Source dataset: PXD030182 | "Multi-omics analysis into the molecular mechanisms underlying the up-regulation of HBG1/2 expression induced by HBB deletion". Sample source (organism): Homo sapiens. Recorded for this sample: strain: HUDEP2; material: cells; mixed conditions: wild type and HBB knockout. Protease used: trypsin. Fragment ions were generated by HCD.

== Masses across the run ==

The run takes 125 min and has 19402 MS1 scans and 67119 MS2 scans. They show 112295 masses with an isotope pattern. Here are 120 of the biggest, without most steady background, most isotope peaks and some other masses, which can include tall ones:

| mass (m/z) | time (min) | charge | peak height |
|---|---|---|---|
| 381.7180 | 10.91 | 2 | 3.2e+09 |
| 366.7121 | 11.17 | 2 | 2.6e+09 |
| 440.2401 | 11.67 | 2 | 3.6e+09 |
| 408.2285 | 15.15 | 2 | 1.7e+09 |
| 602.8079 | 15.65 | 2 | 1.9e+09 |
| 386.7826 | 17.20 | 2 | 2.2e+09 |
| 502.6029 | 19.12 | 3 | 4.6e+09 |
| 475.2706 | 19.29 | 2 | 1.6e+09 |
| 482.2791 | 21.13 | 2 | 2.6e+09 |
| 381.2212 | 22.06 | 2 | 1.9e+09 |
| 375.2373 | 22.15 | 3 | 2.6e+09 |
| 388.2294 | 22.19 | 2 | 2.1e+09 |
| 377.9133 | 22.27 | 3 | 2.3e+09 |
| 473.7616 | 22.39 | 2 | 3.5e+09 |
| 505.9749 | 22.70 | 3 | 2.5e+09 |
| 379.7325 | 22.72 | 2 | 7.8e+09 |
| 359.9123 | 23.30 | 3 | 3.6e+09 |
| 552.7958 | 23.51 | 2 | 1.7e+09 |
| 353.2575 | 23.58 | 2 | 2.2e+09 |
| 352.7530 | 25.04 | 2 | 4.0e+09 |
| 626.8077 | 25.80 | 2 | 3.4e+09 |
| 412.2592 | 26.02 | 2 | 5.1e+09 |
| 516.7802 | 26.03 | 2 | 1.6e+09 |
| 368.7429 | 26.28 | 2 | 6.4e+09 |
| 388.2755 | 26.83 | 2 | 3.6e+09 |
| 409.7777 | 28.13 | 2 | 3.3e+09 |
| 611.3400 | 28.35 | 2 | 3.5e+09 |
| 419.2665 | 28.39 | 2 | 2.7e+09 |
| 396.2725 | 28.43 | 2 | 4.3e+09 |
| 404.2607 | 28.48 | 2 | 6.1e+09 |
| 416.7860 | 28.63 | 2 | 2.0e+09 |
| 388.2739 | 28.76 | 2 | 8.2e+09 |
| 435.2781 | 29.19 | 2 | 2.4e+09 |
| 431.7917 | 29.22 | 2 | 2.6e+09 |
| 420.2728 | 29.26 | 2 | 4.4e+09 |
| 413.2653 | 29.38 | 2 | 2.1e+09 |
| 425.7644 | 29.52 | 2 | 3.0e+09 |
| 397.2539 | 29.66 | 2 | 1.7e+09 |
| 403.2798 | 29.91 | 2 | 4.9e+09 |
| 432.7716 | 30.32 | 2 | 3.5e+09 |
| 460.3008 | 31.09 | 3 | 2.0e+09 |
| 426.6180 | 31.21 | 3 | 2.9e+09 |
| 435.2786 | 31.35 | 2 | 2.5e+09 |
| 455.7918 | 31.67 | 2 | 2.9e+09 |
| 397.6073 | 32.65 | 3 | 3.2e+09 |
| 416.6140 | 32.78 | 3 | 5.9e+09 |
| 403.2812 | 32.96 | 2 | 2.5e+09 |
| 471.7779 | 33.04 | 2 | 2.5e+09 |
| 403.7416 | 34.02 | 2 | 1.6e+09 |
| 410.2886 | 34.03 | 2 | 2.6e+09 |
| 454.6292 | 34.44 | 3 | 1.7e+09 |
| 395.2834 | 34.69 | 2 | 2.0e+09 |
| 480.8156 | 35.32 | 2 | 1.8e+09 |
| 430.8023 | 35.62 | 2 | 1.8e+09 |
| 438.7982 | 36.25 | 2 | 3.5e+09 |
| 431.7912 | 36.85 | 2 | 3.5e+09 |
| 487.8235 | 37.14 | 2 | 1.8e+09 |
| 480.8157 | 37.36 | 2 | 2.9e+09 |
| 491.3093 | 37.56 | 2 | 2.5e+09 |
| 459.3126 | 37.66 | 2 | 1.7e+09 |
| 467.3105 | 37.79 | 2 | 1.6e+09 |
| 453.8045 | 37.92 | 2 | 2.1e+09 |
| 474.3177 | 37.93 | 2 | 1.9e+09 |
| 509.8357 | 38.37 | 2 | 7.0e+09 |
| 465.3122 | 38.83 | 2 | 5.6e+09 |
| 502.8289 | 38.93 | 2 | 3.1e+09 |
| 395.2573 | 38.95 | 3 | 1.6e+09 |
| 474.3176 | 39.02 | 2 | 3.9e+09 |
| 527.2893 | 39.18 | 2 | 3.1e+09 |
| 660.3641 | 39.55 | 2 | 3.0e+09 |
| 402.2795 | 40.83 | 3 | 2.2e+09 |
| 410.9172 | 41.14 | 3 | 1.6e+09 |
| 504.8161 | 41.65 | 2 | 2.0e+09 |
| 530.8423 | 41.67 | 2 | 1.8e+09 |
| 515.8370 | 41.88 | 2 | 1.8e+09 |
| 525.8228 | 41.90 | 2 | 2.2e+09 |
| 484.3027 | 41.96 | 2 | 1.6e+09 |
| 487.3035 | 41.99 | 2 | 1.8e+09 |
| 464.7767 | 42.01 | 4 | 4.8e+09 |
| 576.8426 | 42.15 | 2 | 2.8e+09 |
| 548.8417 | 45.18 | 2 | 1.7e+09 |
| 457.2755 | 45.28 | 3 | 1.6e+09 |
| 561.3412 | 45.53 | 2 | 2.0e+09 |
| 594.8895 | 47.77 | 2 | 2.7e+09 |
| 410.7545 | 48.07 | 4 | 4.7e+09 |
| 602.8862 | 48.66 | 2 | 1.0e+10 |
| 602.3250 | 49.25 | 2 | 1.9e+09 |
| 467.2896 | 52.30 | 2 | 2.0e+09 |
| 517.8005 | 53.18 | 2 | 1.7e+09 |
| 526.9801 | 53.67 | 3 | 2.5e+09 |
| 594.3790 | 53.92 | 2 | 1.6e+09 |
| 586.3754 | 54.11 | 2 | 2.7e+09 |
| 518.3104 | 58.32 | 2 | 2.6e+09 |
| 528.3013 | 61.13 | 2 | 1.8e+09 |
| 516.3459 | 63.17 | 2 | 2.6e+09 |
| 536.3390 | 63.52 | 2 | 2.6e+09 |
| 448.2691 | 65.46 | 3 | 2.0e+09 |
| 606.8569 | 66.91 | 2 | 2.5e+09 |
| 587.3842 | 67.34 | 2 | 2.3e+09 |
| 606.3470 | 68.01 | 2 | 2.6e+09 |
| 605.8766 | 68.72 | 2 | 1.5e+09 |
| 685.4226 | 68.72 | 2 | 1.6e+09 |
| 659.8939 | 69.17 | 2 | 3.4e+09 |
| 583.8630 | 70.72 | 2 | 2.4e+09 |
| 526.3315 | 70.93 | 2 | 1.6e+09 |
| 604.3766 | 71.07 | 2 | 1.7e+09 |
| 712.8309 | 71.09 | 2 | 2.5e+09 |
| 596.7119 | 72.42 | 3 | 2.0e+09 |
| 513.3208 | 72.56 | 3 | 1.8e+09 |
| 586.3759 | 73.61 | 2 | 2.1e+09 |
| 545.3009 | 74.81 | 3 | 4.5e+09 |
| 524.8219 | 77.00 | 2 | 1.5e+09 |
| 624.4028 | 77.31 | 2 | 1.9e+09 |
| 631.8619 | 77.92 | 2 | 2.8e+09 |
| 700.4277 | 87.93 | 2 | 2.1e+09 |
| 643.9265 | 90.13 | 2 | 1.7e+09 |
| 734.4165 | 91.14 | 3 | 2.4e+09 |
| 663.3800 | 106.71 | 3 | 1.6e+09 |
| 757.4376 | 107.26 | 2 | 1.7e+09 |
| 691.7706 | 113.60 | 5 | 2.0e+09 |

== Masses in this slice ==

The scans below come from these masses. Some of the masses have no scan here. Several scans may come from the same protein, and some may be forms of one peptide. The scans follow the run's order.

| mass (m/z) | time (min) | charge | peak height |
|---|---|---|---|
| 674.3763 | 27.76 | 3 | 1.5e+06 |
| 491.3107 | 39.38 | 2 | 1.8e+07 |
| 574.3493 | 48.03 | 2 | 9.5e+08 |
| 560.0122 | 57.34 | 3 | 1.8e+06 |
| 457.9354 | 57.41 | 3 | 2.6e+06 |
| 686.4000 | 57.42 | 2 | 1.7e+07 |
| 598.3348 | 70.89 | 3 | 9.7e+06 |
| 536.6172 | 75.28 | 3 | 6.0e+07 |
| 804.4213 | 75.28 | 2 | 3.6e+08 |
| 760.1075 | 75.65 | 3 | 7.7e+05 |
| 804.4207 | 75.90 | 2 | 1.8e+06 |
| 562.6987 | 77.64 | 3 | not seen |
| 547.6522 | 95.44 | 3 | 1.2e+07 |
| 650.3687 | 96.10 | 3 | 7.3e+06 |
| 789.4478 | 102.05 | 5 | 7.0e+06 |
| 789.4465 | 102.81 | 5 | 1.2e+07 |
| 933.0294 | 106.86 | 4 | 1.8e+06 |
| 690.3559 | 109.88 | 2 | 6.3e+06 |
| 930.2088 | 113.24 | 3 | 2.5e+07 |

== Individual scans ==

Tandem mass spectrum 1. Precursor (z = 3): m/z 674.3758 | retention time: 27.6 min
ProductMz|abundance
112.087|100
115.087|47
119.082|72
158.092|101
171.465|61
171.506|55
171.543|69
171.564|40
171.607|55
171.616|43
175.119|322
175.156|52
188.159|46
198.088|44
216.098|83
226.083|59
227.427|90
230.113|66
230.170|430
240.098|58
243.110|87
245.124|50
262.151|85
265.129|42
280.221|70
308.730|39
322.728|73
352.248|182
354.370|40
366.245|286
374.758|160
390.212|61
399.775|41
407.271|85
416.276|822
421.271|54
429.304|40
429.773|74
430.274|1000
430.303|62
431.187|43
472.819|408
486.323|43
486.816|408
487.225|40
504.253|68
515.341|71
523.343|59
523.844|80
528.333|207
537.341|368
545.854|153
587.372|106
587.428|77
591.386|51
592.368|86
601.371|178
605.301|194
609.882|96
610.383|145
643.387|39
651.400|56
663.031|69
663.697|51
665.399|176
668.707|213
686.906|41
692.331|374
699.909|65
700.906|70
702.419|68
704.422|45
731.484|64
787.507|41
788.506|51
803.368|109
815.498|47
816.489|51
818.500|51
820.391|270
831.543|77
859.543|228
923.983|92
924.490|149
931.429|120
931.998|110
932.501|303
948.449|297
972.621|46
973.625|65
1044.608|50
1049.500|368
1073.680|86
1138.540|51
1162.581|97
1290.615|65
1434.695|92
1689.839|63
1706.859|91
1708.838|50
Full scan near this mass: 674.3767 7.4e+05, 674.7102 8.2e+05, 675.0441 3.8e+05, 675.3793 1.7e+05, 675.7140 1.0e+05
Ion assignments: 112.087: imm R-NH3, 158.092: y(1)-NH3, 175.119: y(1), 198.088: int. SQ-H2O, 216.098: int. SQ, 230.113: int. TQ, 230.170: intact tag, 243.110: int. NQ, 245.124: y(2)-NH3, 262.151: y(2), 322.728: b(2)^2, 366.245: b(3)^2, 390.212: y(3), 421.271: b(4)-H2O^2, 430.274: b(4)^2, 431.187: int. QSTN, 486.816: b(5)^2, 487.225: y(4)-NH3, 504.253: y(4), 528.333: b(6)-H2O^2, 537.341: b(6)^2, 587.428: b(1), 592.368: b(7)-H2O^2, 601.371: b(7)^2, 605.301: y(5), 665.399: b(8)^2, 668.707: prec-NH3^3, 692.331: y(6), 699.909: b(9)-H2O^2, 731.484: b(3), 803.368: y(7)-NH3, 820.391: y(7), 831.543: a(4), 859.543: b(4), 931.429: y(8)-NH3, 948.449: y(8), 972.621: b(5), 1049.500: y(9), 1073.680: b(6), 1162.581: y(10), 1434.695: y(13)
Top candidate: [TMT6plex]-K[TMT6plex]GSQITQQSTNQSR - 99%

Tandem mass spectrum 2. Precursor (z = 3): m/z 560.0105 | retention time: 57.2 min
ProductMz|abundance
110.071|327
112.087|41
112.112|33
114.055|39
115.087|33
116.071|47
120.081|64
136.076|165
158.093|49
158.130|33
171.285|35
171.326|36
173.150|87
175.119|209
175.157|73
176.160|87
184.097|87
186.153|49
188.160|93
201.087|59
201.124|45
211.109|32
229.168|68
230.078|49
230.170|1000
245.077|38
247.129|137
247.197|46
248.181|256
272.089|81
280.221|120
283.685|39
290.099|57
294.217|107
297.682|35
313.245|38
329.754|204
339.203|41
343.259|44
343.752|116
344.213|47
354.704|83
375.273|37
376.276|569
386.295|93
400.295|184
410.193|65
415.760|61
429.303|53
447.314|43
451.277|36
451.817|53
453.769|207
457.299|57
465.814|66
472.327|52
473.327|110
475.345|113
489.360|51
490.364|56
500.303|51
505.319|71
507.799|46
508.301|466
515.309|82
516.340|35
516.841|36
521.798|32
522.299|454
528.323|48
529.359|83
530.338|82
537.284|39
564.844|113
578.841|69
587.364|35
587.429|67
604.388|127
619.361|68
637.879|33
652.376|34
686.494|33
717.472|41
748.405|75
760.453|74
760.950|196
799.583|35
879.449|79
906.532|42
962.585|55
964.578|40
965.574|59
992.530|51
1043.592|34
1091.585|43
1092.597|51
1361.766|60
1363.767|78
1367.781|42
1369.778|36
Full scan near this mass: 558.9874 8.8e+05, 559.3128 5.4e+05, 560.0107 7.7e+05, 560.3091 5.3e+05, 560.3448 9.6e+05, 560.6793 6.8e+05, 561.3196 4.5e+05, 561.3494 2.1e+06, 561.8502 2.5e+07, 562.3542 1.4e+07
Ion assignments: 230.170: intact tag, 294.217: b(1)^2, 343.752: b(2)^2, 376.276: y(1), 400.295: b(3)^2, 457.299: b(4)-NH3^2, 465.814: b(4)^2, 505.319: y(2), 530.338: b(5)^2, 578.841: b(6)-NH3^2, 587.364: b(6)^2, 587.429: b(1), 619.361: y(3), 686.494: b(2), 748.405: y(4), 799.583: b(3), 879.449: y(5), 992.530: y(6)
Top candidate: [TMT6plex]-K[TMT6plex]VLMENEK[TMT6plex] - 99%

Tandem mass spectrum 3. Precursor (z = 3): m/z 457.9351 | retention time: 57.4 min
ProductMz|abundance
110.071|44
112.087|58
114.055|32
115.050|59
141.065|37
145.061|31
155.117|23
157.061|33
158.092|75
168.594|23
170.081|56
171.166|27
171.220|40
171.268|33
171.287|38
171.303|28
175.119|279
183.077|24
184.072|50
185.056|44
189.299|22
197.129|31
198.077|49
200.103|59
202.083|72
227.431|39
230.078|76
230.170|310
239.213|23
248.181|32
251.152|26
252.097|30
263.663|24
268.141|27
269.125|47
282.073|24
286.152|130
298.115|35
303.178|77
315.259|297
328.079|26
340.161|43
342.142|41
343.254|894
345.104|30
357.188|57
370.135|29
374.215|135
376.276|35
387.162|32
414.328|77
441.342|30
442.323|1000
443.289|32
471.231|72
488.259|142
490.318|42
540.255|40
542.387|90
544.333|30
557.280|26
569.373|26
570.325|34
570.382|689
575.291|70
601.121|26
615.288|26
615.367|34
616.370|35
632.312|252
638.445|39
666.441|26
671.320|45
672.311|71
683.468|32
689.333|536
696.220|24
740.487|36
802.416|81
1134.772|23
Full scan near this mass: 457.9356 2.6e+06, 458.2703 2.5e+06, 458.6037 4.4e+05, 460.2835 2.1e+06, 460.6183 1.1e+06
Ion assignments: 112.087: imm R-NH3, 115.050: int. GG, 145.061: int. GS, 158.092: y(1)-NH3, 175.119: y(1), 184.072: int. SN-H2O, 200.103: int. AQ, 202.083: int. SN, 230.170: intact tag, 268.141: y(8)^3, 286.152: y(2)-NH3, 303.178: y(2), 315.259: a(1), 343.254: b(1), 357.188: y(3)-NH3, 374.215: y(3), 414.328: a(2), 442.323: b(2), 471.231: y(4)-NH3, 488.259: y(4), 542.387: a(3), 557.280: y(5)-H2O, 570.382: b(3), 575.291: y(5), 615.288: y(6)-NH3, 632.312: y(6), 666.441: b(4)-NH3, 671.320: y(7)-H2O, 672.311: y(7)-NH3, 683.468: b(4), 689.333: y(7), 740.487: b(5), 802.416: y(8)
Top candidate: [TMT6plex]-IVQLGGSNAQR - 99%

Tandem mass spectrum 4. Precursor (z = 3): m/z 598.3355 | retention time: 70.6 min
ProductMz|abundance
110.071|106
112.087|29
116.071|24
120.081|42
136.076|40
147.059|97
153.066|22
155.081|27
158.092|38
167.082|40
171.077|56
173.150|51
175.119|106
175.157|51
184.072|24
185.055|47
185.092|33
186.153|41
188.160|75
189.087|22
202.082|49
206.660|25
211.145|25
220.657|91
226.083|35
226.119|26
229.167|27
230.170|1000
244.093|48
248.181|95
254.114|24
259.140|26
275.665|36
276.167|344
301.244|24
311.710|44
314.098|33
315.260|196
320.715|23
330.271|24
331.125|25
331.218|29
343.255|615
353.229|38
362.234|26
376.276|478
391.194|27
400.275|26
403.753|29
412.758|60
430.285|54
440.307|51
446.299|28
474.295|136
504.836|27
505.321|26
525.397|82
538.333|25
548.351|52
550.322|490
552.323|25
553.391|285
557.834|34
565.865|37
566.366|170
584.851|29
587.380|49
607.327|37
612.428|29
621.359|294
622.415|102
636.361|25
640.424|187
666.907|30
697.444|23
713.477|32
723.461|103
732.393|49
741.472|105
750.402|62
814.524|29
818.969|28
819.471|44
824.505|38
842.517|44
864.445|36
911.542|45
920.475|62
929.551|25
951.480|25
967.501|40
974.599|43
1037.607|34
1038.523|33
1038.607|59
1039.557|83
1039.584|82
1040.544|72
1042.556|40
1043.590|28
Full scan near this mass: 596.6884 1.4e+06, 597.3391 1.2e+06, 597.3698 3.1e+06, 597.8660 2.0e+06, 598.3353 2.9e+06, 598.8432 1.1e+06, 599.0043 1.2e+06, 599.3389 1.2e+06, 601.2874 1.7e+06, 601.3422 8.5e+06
Ion assignments: 171.077: int. ST-H2O, 184.072: int. SN-H2O, 189.087: int. ST, 202.082: int. SN, 211.145: int. PL, 226.083: int. NE-H2O, 230.170: intact tag, 244.093: int. NE, 275.665: y(2)^2, 315.260: a(1), 331.125: int. SNE, 343.255: b(1), 376.276: y(1), 440.307: b(2), 525.397: a(3), 550.322: y(2), 553.391: b(3), 612.428: a(4), 621.359: y(3), 622.415: b(4)-H2O, 640.424: b(4), 713.477: a(5), 723.461: b(5)-H2O, 732.393: y(4)-H2O, 741.472: b(5), 750.402: y(4), 814.524: a(6), 824.505: b(6)-H2O, 842.517: b(6), 864.445: y(5), 911.542: b(7)-H2O, 929.551: b(7), 951.480: y(6), 1043.590: b(8)
Top candidate: [+229.1629]-LPLSTTSNEAC[+71.0371]K[+229.1629] - 90%

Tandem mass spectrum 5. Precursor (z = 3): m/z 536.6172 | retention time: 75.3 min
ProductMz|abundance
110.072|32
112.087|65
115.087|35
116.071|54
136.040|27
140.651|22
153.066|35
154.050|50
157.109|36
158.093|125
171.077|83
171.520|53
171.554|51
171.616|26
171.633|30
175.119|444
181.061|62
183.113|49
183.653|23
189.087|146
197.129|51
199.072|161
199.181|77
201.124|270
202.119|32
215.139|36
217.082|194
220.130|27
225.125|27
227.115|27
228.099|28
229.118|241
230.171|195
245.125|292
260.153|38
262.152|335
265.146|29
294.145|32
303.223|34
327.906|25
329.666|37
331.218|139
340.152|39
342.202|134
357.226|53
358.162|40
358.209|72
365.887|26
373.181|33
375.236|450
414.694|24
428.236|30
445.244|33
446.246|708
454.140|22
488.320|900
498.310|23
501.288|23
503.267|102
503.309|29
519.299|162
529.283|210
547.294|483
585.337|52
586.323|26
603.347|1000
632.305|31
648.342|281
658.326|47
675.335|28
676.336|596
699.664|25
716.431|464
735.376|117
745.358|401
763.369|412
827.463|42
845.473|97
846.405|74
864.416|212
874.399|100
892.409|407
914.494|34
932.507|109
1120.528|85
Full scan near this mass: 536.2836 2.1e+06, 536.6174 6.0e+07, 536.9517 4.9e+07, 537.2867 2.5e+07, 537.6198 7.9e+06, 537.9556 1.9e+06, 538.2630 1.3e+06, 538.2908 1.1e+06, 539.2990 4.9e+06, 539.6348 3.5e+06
Ion assignments: 112.087: imm R-NH3, 157.109: y(1)-H2O, 158.093: y(1)-NH3, 175.119: y(1), 183.113: int. IS-H2O, 189.087: int. DT-CO, 199.072: int. DT-H2O, 201.124: int. IS, 217.082: int. DT, 229.118: int. LD, 230.171: intact tag, 245.125: y(2)-NH3, 262.152: y(2), 303.223: a(1), 331.218: b(1), 340.152: int. ELD-H2O, 342.202: int. LDL, 357.226: y(3)-H2O, 358.162: int. ELD, 358.209: y(3)-NH3, 375.236: y(3), 428.236: b(2)-H2O, 446.246: b(2), 488.320: y(4), 519.299: a(3), 529.283: b(3)-H2O, 547.294: b(3), 585.337: y(5)-H2O, 586.323: y(5)-NH3, 603.347: y(5), 648.342: a(4), 658.326: b(4)-H2O, 676.336: b(4), 716.431: y(6), 735.376: a(5), 745.358: b(5)-H2O, 763.369: b(5), 827.463: y(7)-H2O, 845.473: y(7), 864.416: a(6), 874.399: b(6)-H2O, 892.409: b(6), 914.494: y(8)-H2O, 932.507: y(8), 1120.528: b(8)
Top candidate: [TMT6plex]-TDTESELDLISR - 99%

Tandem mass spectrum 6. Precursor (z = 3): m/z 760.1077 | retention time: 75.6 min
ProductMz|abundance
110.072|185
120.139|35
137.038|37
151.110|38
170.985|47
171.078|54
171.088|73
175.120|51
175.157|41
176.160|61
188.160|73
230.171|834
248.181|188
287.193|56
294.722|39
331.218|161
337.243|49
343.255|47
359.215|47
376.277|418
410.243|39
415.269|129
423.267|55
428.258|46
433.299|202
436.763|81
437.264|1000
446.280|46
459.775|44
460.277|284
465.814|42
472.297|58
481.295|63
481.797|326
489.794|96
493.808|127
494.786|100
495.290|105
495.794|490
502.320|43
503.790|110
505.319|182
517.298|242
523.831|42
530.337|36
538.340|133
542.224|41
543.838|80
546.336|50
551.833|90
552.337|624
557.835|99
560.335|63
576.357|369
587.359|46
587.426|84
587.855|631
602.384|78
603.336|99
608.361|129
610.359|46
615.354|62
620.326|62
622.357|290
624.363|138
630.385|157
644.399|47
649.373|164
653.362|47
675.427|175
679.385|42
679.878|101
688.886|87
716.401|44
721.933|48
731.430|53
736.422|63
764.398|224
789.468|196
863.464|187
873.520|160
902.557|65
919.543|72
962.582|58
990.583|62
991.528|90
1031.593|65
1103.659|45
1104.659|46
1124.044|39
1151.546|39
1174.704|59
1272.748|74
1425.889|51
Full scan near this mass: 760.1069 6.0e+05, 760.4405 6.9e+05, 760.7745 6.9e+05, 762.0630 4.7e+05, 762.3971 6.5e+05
Ion assignments: 230.171: intact tag, 376.277: y(1), 433.299: y(2), 460.277: b(4)^2, 495.794: b(5)^2, 552.337: b(6)^2, 587.426: b(1), 587.855: b(7)^2, 644.399: b(8)^2, 649.373: y(4), 764.398: y(5), 863.464: y(6), 919.543: b(4), 962.582: a(5), 990.583: b(5), 991.528: y(7), 1103.659: b(6), 1104.659: b(6) M+1, 1174.704: b(7)
Top candidate: [TMT6plex]-K[TMT6plex]MSNALAIQVDSEGK[TMT6plex] - 99%

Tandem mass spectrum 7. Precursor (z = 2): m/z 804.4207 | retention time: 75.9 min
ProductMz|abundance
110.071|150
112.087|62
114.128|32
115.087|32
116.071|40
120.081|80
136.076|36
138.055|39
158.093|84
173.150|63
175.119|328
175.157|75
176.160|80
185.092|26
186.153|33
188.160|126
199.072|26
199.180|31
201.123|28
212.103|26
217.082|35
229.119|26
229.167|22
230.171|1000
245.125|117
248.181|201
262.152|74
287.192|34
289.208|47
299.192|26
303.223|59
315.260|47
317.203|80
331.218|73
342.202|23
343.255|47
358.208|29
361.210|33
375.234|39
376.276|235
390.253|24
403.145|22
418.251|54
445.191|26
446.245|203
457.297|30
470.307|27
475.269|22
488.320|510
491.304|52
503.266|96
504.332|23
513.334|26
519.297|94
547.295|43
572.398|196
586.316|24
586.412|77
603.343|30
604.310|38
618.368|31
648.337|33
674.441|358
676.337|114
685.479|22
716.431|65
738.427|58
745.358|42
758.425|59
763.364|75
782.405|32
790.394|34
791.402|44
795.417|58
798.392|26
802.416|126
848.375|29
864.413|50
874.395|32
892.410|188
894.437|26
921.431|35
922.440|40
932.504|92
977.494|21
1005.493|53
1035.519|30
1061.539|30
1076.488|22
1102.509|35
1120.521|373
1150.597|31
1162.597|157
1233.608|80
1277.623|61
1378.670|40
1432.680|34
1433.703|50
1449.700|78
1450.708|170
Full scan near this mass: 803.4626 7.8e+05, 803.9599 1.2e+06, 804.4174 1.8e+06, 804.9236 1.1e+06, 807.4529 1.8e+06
Same neutral mass as scan 5, at another charge. Recurring here: scan 5's b(8), y(1), y(2), y(3), y(4), y(5), y(6) and y(8).
Ion assignments: 112.087: imm R-NH3, 158.093: y(1)-NH3, 175.119: y(1), 199.072: int. DT-H2O, 201.123: int. IS, 217.082: int. DT, 229.119: int. LD, 230.171: intact tag, 245.125: y(2)-NH3, 262.152: y(2), 303.223: a(1), 331.218: b(1), 342.202: int. LDL, 358.208: y(3)-NH3, 375.234: y(3), 418.251: a(2), 445.191: int. SELD, 446.245: b(2), 470.307: y(4)-H2O, 488.320: y(4), 519.297: a(3), 547.295: b(3), 586.316: y(5)-NH3, 603.343: y(5), 648.337: a(4), 676.337: b(4), 716.431: y(6), 745.358: b(5)-H2O, 763.364: b(5), 795.417: prec-H2O^2, 864.413: a(6), 874.395: b(6)-H2O, 892.410: b(6), 932.504: y(8), 977.494: a(7), 1005.493: b(7), 1061.539: y(9), 1102.509: b(8)-H2O, 1120.521: b(8), 1162.597: y(10), 1233.608: b(9), 1277.623: y(11)
Top candidate: [TMT6plex]-TDTESELDLISR - 99%

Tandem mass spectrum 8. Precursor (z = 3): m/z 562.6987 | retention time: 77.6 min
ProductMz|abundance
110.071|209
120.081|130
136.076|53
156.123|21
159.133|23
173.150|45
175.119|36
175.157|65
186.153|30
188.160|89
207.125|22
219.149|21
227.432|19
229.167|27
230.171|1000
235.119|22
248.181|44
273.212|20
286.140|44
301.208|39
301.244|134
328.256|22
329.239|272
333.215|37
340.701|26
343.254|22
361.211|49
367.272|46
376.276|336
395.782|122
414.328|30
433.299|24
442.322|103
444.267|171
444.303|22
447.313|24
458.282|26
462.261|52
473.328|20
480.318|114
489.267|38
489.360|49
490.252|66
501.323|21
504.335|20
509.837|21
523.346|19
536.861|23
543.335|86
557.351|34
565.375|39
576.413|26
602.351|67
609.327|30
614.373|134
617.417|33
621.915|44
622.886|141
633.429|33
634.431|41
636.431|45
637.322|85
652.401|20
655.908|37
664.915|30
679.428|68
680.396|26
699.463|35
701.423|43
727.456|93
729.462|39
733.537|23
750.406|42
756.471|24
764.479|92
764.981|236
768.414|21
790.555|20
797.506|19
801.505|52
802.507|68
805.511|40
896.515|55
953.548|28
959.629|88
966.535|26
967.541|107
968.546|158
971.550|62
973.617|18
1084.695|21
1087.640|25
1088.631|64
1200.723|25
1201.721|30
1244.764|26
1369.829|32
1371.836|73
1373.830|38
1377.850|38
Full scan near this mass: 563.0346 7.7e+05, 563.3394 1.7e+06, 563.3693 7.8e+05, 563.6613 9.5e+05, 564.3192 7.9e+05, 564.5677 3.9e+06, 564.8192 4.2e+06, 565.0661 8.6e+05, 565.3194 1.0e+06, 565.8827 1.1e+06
Ion assignments: 230.171: intact tag, 286.140: int. DLG, 301.244: a(1), 329.239: b(1), 367.272: y(2)^2, 376.276: y(1), 444.267: b(2), 480.318: y(4)^2, 536.861: y(5)^2, 557.351: b(3), 565.375: y(6)^2, 614.373: b(4), 621.915: y(7)^2, 655.908: b(8)^2, 679.428: y(8)^2, 699.463: a(5), 727.456: b(5), 733.537: y(2), 953.548: b(7), 959.629: y(4)
Top candidate: [TMT6plex]-VDLGLPEK[TMT6plex]K[TMT6plex] - 99%

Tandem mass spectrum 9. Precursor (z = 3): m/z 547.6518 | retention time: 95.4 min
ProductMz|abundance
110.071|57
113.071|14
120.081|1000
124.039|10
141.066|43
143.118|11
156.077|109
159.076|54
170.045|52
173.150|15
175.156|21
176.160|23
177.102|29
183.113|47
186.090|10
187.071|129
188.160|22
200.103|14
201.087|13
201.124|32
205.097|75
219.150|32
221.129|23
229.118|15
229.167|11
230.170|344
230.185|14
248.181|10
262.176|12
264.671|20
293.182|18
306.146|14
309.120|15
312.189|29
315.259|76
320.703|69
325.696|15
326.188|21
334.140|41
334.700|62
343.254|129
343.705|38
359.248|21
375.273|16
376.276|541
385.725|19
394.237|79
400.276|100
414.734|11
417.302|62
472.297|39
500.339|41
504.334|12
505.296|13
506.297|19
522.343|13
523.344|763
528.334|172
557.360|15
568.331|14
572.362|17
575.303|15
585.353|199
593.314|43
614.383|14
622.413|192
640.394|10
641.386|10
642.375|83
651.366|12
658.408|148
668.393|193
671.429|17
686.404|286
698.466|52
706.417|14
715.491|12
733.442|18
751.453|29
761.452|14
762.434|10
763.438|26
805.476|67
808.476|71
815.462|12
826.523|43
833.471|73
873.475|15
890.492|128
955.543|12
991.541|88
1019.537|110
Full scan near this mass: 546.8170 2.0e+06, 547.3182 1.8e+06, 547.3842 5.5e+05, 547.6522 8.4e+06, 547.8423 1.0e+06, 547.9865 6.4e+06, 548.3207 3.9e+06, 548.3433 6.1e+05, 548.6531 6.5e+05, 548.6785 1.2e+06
Ion assignments: 120.081: imm F, 141.066: int. GT-H2O, 159.076: int. GT, 177.102: int. FG-CO, 187.071: int. GE, 201.124: int. EV-CO, 205.097: int. FG, 229.118: int. EV, 230.170: intact tag, 262.176: y(2)^2, 306.146: int. GTF, 315.259: a(1), 334.140: int. FGE, 343.254: b(1), 359.248: y(1)-NH3, 376.276: y(1), 400.276: b(2), 500.339: a(3), 523.344: y(2), 528.334: b(3), 557.360: a(4), 568.331: b(4)-NH3, 585.353: b(4), 622.413: y(3), 658.408: a(5), 668.393: b(5)-H2O, 686.404: b(5), 733.442: y(4)-H2O, 751.453: y(4), 805.476: a(6), 808.476: y(5), 815.462: b(6)-H2O, 833.471: b(6), 873.475: b(7)-NH3, 890.492: b(7), 955.543: y(6), 991.541: a(8), 1019.537: b(8)
Top candidate: [TMT6plex]-IGQGTFGEVFK[TMT6plex] - 99%

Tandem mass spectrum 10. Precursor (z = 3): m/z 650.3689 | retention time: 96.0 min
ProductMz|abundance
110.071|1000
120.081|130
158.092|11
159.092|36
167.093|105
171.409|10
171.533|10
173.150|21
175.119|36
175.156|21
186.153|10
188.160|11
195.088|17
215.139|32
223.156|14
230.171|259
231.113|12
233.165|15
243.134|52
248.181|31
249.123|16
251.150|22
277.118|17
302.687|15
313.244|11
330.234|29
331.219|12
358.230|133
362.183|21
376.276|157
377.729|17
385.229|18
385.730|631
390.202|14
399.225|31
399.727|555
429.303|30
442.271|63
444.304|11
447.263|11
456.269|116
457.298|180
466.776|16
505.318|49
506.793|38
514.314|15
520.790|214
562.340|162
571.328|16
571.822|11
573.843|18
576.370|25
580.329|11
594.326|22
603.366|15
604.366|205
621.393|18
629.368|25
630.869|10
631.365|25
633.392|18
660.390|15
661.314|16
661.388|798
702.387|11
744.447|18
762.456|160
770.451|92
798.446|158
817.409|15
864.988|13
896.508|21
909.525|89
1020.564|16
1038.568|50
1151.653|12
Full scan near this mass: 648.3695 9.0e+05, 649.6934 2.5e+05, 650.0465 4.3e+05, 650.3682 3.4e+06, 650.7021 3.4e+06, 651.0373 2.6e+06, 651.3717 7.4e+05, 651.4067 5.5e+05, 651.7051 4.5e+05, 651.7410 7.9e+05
Ion assignments: 110.071: imm H, 120.081: imm F, 167.093: int. GH-CO, 195.088: int. GH, 215.139: int. LE-CO, 223.156: int. HL-CO, 230.171: intact tag, 243.134: int. LE, 249.123: int. EF-CO, 251.150: int. HL, 277.118: int. EF, 330.234: a(1), 358.230: b(1), 376.276: y(1), 390.202: int. LEF, 399.727: b(5)^2, 429.303: a(2), 447.263: b(6)-H2O^2, 456.269: b(6)^2, 457.298: b(2), 505.318: y(2), 520.790: b(7)^2, 562.340: y(3), 576.370: a(3), 594.326: b(8)^2, 604.366: b(3), 631.365: y(4)-H2O, 633.392: a(4), 661.388: b(4), 744.447: y(5)-H2O, 762.456: y(5), 770.451: a(5), 798.446: b(5), 909.525: y(6), 1020.564: y(7)-H2O, 1038.568: y(7), 1151.653: y(8)
Top candidate: [TMT6plex]-QVFGHLEFLSGEK[TMT6plex] - 99%

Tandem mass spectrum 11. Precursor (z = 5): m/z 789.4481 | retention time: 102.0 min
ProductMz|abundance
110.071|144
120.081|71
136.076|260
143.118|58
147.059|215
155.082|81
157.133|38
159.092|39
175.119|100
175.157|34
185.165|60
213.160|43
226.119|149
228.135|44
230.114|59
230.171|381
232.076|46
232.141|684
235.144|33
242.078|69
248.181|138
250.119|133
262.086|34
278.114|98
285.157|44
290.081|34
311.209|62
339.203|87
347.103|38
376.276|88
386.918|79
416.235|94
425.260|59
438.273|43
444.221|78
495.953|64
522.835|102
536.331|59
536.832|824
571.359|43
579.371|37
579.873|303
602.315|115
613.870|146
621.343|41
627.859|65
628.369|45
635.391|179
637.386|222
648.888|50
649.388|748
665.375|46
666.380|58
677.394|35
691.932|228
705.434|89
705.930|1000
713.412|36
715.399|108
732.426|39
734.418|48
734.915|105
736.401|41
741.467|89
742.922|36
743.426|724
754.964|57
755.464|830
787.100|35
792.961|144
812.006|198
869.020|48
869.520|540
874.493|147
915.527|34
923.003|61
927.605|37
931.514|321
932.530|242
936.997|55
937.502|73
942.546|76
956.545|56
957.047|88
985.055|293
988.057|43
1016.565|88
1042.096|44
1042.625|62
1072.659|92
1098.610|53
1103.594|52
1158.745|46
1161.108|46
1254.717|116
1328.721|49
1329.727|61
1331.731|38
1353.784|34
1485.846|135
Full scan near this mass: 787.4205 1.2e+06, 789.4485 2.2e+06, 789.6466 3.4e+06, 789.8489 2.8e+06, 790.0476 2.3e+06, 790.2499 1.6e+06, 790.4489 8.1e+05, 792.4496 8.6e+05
Ion assignments: 136.076: imm Y, 155.082: int. PG, 159.092: imm W, 175.119: y(1), 185.165: int. IV-CO, 213.160: int. IV, 226.119: int. PGA, 228.135: int. IN, 230.171: intact tag, 232.076: int. C[+71.0371]G, 232.141: y(2), 250.119: int. NY-CO, 262.086: int. DC[+71.0371]-CO, 278.114: int. NY, 285.157: int. GIN, 290.081: int. DC[+71.0371], 339.203: int. PGAI, 347.103: int. DC[+71.0371]G, 386.918: y(6)^3, 416.235: b(2), 425.260: y(7)^3, 438.273: int. PGAIV, 444.221: y(4), 495.953: y(9)^3, 536.832: b(5)^2, 571.359: y(6)-NH3^2, 579.873: y(6)^2, 602.315: b(3), 613.870: b(7)^2, 621.343: y(12)^3, 637.386: y(7)^2, 649.388: b(8)^2, 705.930: b(9)^2, 715.399: b(4), 734.418: y(9)-H2O^2, 734.915: y(9)-NH3^2, 743.426: y(9)^2, 755.464: b(10)^2, 792.961: y(10)^2, 812.006: b(11)^2, 869.520: b(12)^2, 874.493: y(11)^2, 923.003: y(12)-NH3^2, 927.605: int. DK[+229.1629]K[+229.1629]P, 931.514: y(12)^2, 956.545: b(13)^2, 957.047: b(13)^2 M+1, 985.055: b(14)^2, 988.057: y(13)^2, 1016.565: y(14)^2, 1042.625: int. PDDK[+229.1629]K[+229.1629], 1072.659: b(5), 1098.610: b(16)^2, 1103.594: y(15)^2, 1158.745: y(6), 1161.108: y(16)^2, 1485.846: y(9)
Top candidate: [+229.1629]-GEWIK[+229.1629]PGAIVIDC[+71.0371]GINYVPDDK[+229.1629]K[+229.1629]PN[+0.9840]GR - 90%

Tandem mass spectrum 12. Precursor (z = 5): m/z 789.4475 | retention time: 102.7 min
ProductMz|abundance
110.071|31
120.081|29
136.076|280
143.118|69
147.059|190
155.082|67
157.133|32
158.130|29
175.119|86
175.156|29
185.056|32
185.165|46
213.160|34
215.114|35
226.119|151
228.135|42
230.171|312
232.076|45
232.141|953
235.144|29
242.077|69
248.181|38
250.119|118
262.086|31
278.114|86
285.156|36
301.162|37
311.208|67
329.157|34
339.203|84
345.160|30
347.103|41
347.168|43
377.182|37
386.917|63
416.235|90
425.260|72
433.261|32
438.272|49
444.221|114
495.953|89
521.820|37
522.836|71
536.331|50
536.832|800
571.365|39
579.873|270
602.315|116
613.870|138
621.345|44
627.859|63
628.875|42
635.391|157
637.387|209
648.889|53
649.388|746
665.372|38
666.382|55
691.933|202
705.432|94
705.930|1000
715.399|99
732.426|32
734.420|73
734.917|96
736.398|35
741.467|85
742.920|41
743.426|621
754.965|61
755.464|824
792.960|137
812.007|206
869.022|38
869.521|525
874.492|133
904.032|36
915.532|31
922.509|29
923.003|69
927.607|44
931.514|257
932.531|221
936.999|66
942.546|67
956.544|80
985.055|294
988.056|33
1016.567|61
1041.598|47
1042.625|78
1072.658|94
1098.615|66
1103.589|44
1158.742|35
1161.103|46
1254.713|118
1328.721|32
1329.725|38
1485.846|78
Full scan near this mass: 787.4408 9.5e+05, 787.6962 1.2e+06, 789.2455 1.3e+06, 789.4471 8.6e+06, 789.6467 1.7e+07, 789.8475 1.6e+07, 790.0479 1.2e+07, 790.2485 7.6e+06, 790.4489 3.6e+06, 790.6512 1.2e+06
Same precursor as scan 11. The peaks in common include scan 11's y(10)^2, y(11)^2, y(12)^2, y(12)^3, y(13)^2, y(14)^2, y(15)^2 and y(16)^2.
Ion assignments: 136.076: imm Y, 155.082: int. PG, 175.119: y(1), 185.165: int. IV-CO, 213.160: int. IV, 215.114: y(2)-NH3, 226.119: int. PGA, 228.135: int. IN, 230.171: intact tag, 232.076: int. C[+71.0371]G, 232.141: y(2), 250.119: int. NY-CO, 278.114: int. NY, 285.156: int. GIN, 329.157: y(3)-H2O, 339.203: int. PGAI, 345.160: int. C[+71.0371]GI, 347.103: int. DC[+71.0371]G, 347.168: y(3), 377.182: int. NYV, 386.917: y(6)^3, 416.235: b(2), 425.260: y(7)^3, 438.272: int. PGAIV, 444.221: y(4), 495.953: y(9)^3, 536.832: b(5)^2, 571.365: y(6)-NH3^2, 579.873: y(6)^2, 602.315: b(3), 613.870: b(7)^2, 621.345: y(12)^3, 628.875: y(7)-NH3^2, 637.387: y(7)^2, 649.388: b(8)^2, 705.930: b(9)^2, 715.399: b(4), 734.420: y(9)-H2O^2, 734.917: y(9)-NH3^2, 743.426: y(9)^2, 755.464: b(10)^2, 792.960: y(10)^2, 812.007: b(11)^2, 869.521: b(12)^2, 874.492: y(11)^2, 922.509: y(12)-H2O^2, 923.003: y(12)-NH3^2, 927.607: int. DK[+229.1629]K[+229.1629]P, 931.514: y(12)^2, 956.544: b(13)^2, 985.055: b(14)^2, 988.056: y(13)^2, 1016.567: y(14)^2, 1041.598: b(15)^2, 1042.625: int. PDDK[+229.1629]K[+229.1629], 1072.658: b(5), 1098.615: b(16)^2, 1103.589: y(15)^2, 1158.742: y(6), 1161.103: y(16)^2, 1485.846: y(9)
Top candidate: [+229.1629]-GEWIK[+229.1629]PGAIVIDC[+71.0371]GINYVPDDK[+229.1629]K[+229.1629]PN[+0.9840]GR - 90%

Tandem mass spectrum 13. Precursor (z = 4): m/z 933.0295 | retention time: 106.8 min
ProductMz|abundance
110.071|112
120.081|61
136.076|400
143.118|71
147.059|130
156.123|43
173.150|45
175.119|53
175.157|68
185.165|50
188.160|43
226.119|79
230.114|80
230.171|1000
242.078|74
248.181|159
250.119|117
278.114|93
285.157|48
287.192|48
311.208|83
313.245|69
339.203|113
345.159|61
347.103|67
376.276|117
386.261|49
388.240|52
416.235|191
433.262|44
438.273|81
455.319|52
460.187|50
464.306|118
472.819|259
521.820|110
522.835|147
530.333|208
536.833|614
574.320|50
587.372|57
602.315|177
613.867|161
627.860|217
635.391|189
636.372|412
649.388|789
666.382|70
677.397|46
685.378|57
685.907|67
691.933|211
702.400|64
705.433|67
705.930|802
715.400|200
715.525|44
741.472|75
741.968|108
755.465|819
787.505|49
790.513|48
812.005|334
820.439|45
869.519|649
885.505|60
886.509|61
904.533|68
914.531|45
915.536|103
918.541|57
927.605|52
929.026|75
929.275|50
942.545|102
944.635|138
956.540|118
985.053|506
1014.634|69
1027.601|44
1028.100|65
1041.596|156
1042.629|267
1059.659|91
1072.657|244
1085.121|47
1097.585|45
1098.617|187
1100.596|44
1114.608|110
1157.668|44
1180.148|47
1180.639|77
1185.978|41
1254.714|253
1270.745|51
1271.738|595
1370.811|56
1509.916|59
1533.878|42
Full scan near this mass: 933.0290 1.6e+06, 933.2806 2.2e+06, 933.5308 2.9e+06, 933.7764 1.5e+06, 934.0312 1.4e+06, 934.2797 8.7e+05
Compared with scan 12, this peptide measures about 214.11 Da lighter. Recurring here: that scan's b(9)^2, b(10)^2, b(11)^2, b(12)^2, b(13)^2, b(14)^2, b(15)^2 and b(16)^2. Shifted by that mass, divided by the ion's charge: that scan's y(4) to 230.114 (y(2) here), y(6) to 944.635 (y(4) here), y(6)^2 to 472.819 (y(4)^2 here), y(7)^2 to 530.333 (y(5)^2 here), y(9) to 1271.738 (y(7) here).
Ion assignments: 136.076: imm Y, 226.119: int. PGA, 230.114: y(2), 230.171: intact tag, 250.119: int. NY-CO, 278.114: int. NY, 285.157: int. GIN, 287.192: b(1), 339.203: int. PGAI, 345.159: int. C[+71.0371]GI, 347.103: int. DC[+71.0371]G, 388.240: a(2), 416.235: b(2), 438.273: int. PGAIV, 455.319: int. K[+229.1629]P, 460.187: int. IDC[+71.0371]G, 464.306: y(4)-NH3^2, 472.819: y(4)^2, 521.820: y(5)-NH3^2, 530.333: y(5)^2, 536.833: b(5)^2, 574.320: a(3), 587.372: y(3), 602.315: b(3), 613.867: b(7)^2, 627.860: y(7)-NH3^2, 636.372: y(7)^2, 649.388: b(8)^2, 677.397: y(8)-NH3^2, 685.378: int. PDDK[+229.1629], 685.907: y(8)^2, 705.930: b(9)^2, 715.400: b(4), 715.525: int. K[+229.1629]K[+229.1629], 755.465: b(10)^2, 812.005: b(11)^2, 869.519: b(12)^2, 927.605: y(4)-NH3, 944.635: y(4), 956.540: b(13)^2, 985.053: b(14)^2, 1041.596: b(15)^2, 1042.629: y(5)-NH3, 1059.659: y(5), 1072.657: b(5), 1098.617: b(16)^2, 1157.668: y(6)-NH3, 1180.148: b(17)^2, 1254.714: y(7)-NH3, 1271.738: y(7), 1370.811: y(8), 1509.916: b(10), 1533.878: y(9)
Top candidate: [+229.1629]-GEWIK[+229.1629]PGAIVIDC[+71.0371]GINYVPDDK[+229.1629]K[+229.1629]PN - 90%

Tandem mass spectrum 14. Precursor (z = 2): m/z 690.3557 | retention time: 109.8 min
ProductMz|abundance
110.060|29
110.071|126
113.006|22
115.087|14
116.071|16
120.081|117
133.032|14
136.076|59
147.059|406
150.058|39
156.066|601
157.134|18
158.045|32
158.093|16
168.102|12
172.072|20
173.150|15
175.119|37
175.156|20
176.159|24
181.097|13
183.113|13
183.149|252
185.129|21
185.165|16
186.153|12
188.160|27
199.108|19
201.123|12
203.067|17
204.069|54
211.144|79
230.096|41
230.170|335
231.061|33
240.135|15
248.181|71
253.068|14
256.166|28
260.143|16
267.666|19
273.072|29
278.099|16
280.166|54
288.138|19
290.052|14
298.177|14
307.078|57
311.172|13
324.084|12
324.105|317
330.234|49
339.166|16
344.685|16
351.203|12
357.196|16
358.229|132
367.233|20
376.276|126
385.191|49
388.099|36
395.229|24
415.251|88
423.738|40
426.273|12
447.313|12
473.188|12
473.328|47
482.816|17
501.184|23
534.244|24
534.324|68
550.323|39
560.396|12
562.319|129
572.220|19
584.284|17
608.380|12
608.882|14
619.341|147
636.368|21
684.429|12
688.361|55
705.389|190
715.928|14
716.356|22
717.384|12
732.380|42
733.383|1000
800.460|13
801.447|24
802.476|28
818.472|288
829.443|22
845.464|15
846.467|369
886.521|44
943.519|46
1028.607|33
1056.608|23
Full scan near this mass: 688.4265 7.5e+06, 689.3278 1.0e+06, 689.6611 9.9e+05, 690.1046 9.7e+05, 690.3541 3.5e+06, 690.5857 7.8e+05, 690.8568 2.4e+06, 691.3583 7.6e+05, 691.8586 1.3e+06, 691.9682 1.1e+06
Ion assignments: 120.081: imm F, 150.058: y(1), 230.170: intact tag, 324.105: y(2), 330.234: a(1), 358.229: b(1), 385.191: int. PIC[+71.0371], 415.251: b(2), 534.244: y(4), 534.324: a(3), 562.319: b(3), 619.341: b(4), 705.389: a(5), 716.356: b(5)-NH3, 733.383: b(5), 818.472: a(6), 829.443: b(6)-NH3, 846.467: b(6), 943.519: b(7), 1028.607: a(8), 1056.608: b(8)
Top candidate: [+229.1629]-QGFGNLPIC[+71.0371]M - 90%

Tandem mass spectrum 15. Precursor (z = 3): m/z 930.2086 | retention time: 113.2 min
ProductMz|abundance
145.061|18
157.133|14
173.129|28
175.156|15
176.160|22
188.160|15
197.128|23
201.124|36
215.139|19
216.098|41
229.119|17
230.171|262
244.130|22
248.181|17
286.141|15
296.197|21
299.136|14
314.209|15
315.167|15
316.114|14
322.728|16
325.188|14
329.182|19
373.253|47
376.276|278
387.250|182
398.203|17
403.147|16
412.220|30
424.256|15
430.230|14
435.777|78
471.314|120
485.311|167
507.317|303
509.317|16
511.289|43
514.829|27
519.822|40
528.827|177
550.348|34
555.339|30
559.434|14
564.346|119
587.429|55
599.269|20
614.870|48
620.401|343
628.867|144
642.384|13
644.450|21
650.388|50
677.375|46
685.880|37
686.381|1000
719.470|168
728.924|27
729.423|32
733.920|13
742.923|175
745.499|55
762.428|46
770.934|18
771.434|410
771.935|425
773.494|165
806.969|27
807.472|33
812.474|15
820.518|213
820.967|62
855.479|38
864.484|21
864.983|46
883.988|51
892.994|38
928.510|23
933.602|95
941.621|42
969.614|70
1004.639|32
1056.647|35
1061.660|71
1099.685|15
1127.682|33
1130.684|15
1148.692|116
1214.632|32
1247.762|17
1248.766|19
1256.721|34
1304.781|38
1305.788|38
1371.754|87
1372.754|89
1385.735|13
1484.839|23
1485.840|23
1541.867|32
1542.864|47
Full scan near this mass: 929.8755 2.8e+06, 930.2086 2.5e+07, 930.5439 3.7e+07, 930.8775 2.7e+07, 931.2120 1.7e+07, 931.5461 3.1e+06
Ion assignments: 145.061: int. SG, 173.129: int. TV-CO, 197.128: int. PV, 201.124: int. TV, 215.139: int. LT, 216.098: int. SGA, 229.119: int. DL, 230.171: intact tag, 244.130: int. GVS, 286.141: int. DLG, 296.197: int. LTV-H2O, 314.209: int. LTV, 315.167: int. VSGA, 316.114: int. AED, 322.728: b(2)^2, 329.182: int. SGAL, 376.276: y(1), 387.250: b(3)^2, 403.147: int. SAED, 435.777: b(4)^2, 485.311: b(5)^2, 507.317: y(2), 519.822: b(6)-H2O^2, 528.827: b(6)^2, 555.339: b(7)-H2O^2, 559.434: a(1), 564.346: b(7)^2, 587.429: b(1), 599.269: int. PVSAED, 620.401: y(3), 628.867: b(8)^2, 644.450: b(2), 677.375: b(9)-H2O^2, 686.381: b(9)^2, 719.470: y(4), 733.920: b(10)-H2O^2, 742.923: b(10)^2, 745.499: a(3), 762.428: b(11)-H2O^2, 771.434: b(11)^2, 771.935: b(11)^2 M+1, 773.494: b(3), 820.518: y(5), 820.967: b(12)^2, 855.479: b(13)-H2O^2, 864.484: b(13)^2, 883.988: b(14)-H2O^2, 892.994: b(14)^2, 928.510: b(15)^2, 933.602: y(6), 941.621: a(5), 969.614: b(5), 1004.639: y(7), 1056.647: b(6), 1061.660: y(8), 1099.685: a(7), 1127.682: b(7), 1130.684: y(9)-H2O, 1148.692: y(9), 1247.762: y(10), 1248.766: y(10) M+1, 1256.721: b(8), 1304.781: y(11), 1305.788: y(11) M+1, 1371.754: b(9), 1372.754: b(9) M+1, 1484.839: b(10), 1485.840: b(10) M+1, 1541.867: b(11), 1542.864: b(11) M+1
Top candidate: [TMT6plex]-K[TMT6plex]GEPVSAEDLGVSGALTVLMK[TMT6plex] - 99%

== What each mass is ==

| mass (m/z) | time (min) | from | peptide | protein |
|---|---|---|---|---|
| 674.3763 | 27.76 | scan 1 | [TMT6plex]-K[TMT6plex]GSQITQQSTNQSR | CDK9 |
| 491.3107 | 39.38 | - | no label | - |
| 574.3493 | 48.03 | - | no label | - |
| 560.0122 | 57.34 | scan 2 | [TMT6plex]-K[TMT6plex]VLMENEK[TMT6plex] | CDK9 |
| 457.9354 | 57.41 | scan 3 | [TMT6plex]-IVQLGGSNAQR | TTC38 |
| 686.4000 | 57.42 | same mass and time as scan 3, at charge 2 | [TMT6plex]-IVQLGGSNAQR | TTC38 |
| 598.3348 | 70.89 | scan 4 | [+229.1629]-LPLSTTSNEAC[+71.0371]K[+229.1629] | TTC38 |
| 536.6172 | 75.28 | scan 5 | [TMT6plex]-TDTESELDLISR | MTHFD1 |
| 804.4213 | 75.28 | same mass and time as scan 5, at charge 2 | [TMT6plex]-TDTESELDLISR | MTHFD1 |
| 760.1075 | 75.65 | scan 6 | [TMT6plex]-K[TMT6plex]MSNALAIQVDSEGK[TMT6plex] | SNW1 |
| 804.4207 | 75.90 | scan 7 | [TMT6plex]-TDTESELDLISR | MTHFD1 |
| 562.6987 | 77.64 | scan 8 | [TMT6plex]-VDLGLPEK[TMT6plex]K[TMT6plex] | KNOP1 |
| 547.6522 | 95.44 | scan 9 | [TMT6plex]-IGQGTFGEVFK[TMT6plex] | CDK9 |
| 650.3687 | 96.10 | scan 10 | [TMT6plex]-QVFGHLEFLSGEK[TMT6plex] | KNOP1 |
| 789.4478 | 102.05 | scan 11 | [+229.1629]-GEWIK[+229.1629]PGAIVIDC[+71.0371]GINYVPDDK[+229.1629]K[+229.1629]PN[+0.9840]GR | MTHFD1 |
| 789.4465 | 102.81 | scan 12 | [+229.1629]-GEWIK[+229.1629]PGAIVIDC[+71.0371]GINYVPDDK[+229.1629]K[+229.1629]PN[+0.9840]GR | MTHFD1 |
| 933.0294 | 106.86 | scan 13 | [+229.1629]-GEWIK[+229.1629]PGAIVIDC[+71.0371]GINYVPDDK[+229.1629]K[+229.1629]PN | MTHFD1 |
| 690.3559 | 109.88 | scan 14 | [+229.1629]-QGFGNLPIC[+71.0371]M | MTHFD1 (or a close relative) |
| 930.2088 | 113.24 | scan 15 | [TMT6plex]-K[TMT6plex]GEPVSAEDLGVSGALTVLMK[TMT6plex] | MTHFD1 |

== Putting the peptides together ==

- Scans 1, 2 and 9: 3 peptides of Cyclin-dependent kinase 9 (CDK9, P50750). These scans cover residues 25-35, 49-56 and 345-358 of its 372 residues.
- Scans 3 and 4: 2 peptides of Tetratricopeptide repeat protein 38 (TTC38, Q5R3I4). These scans cover residues 18-29 and 405-415 of its 469 residues.
- Scans 5, 7, 11, 12, 13, 14 and 15: 5 peptides of C-1-tetrahydrofolate synthase, cytoplasmic (MTHFD1, P11586). These scans cover residues 224-250, 596-616, 761-772 and 855-864 of its 935 residues. 1 of the peptides could also come from a close relative.
- Scans 8 and 10: 2 peptides of Lysine-rich nucleolar protein 1 (KNOP1, Q1ED39). These scans cover residues 8-16 and 102-114 of its 458 residues.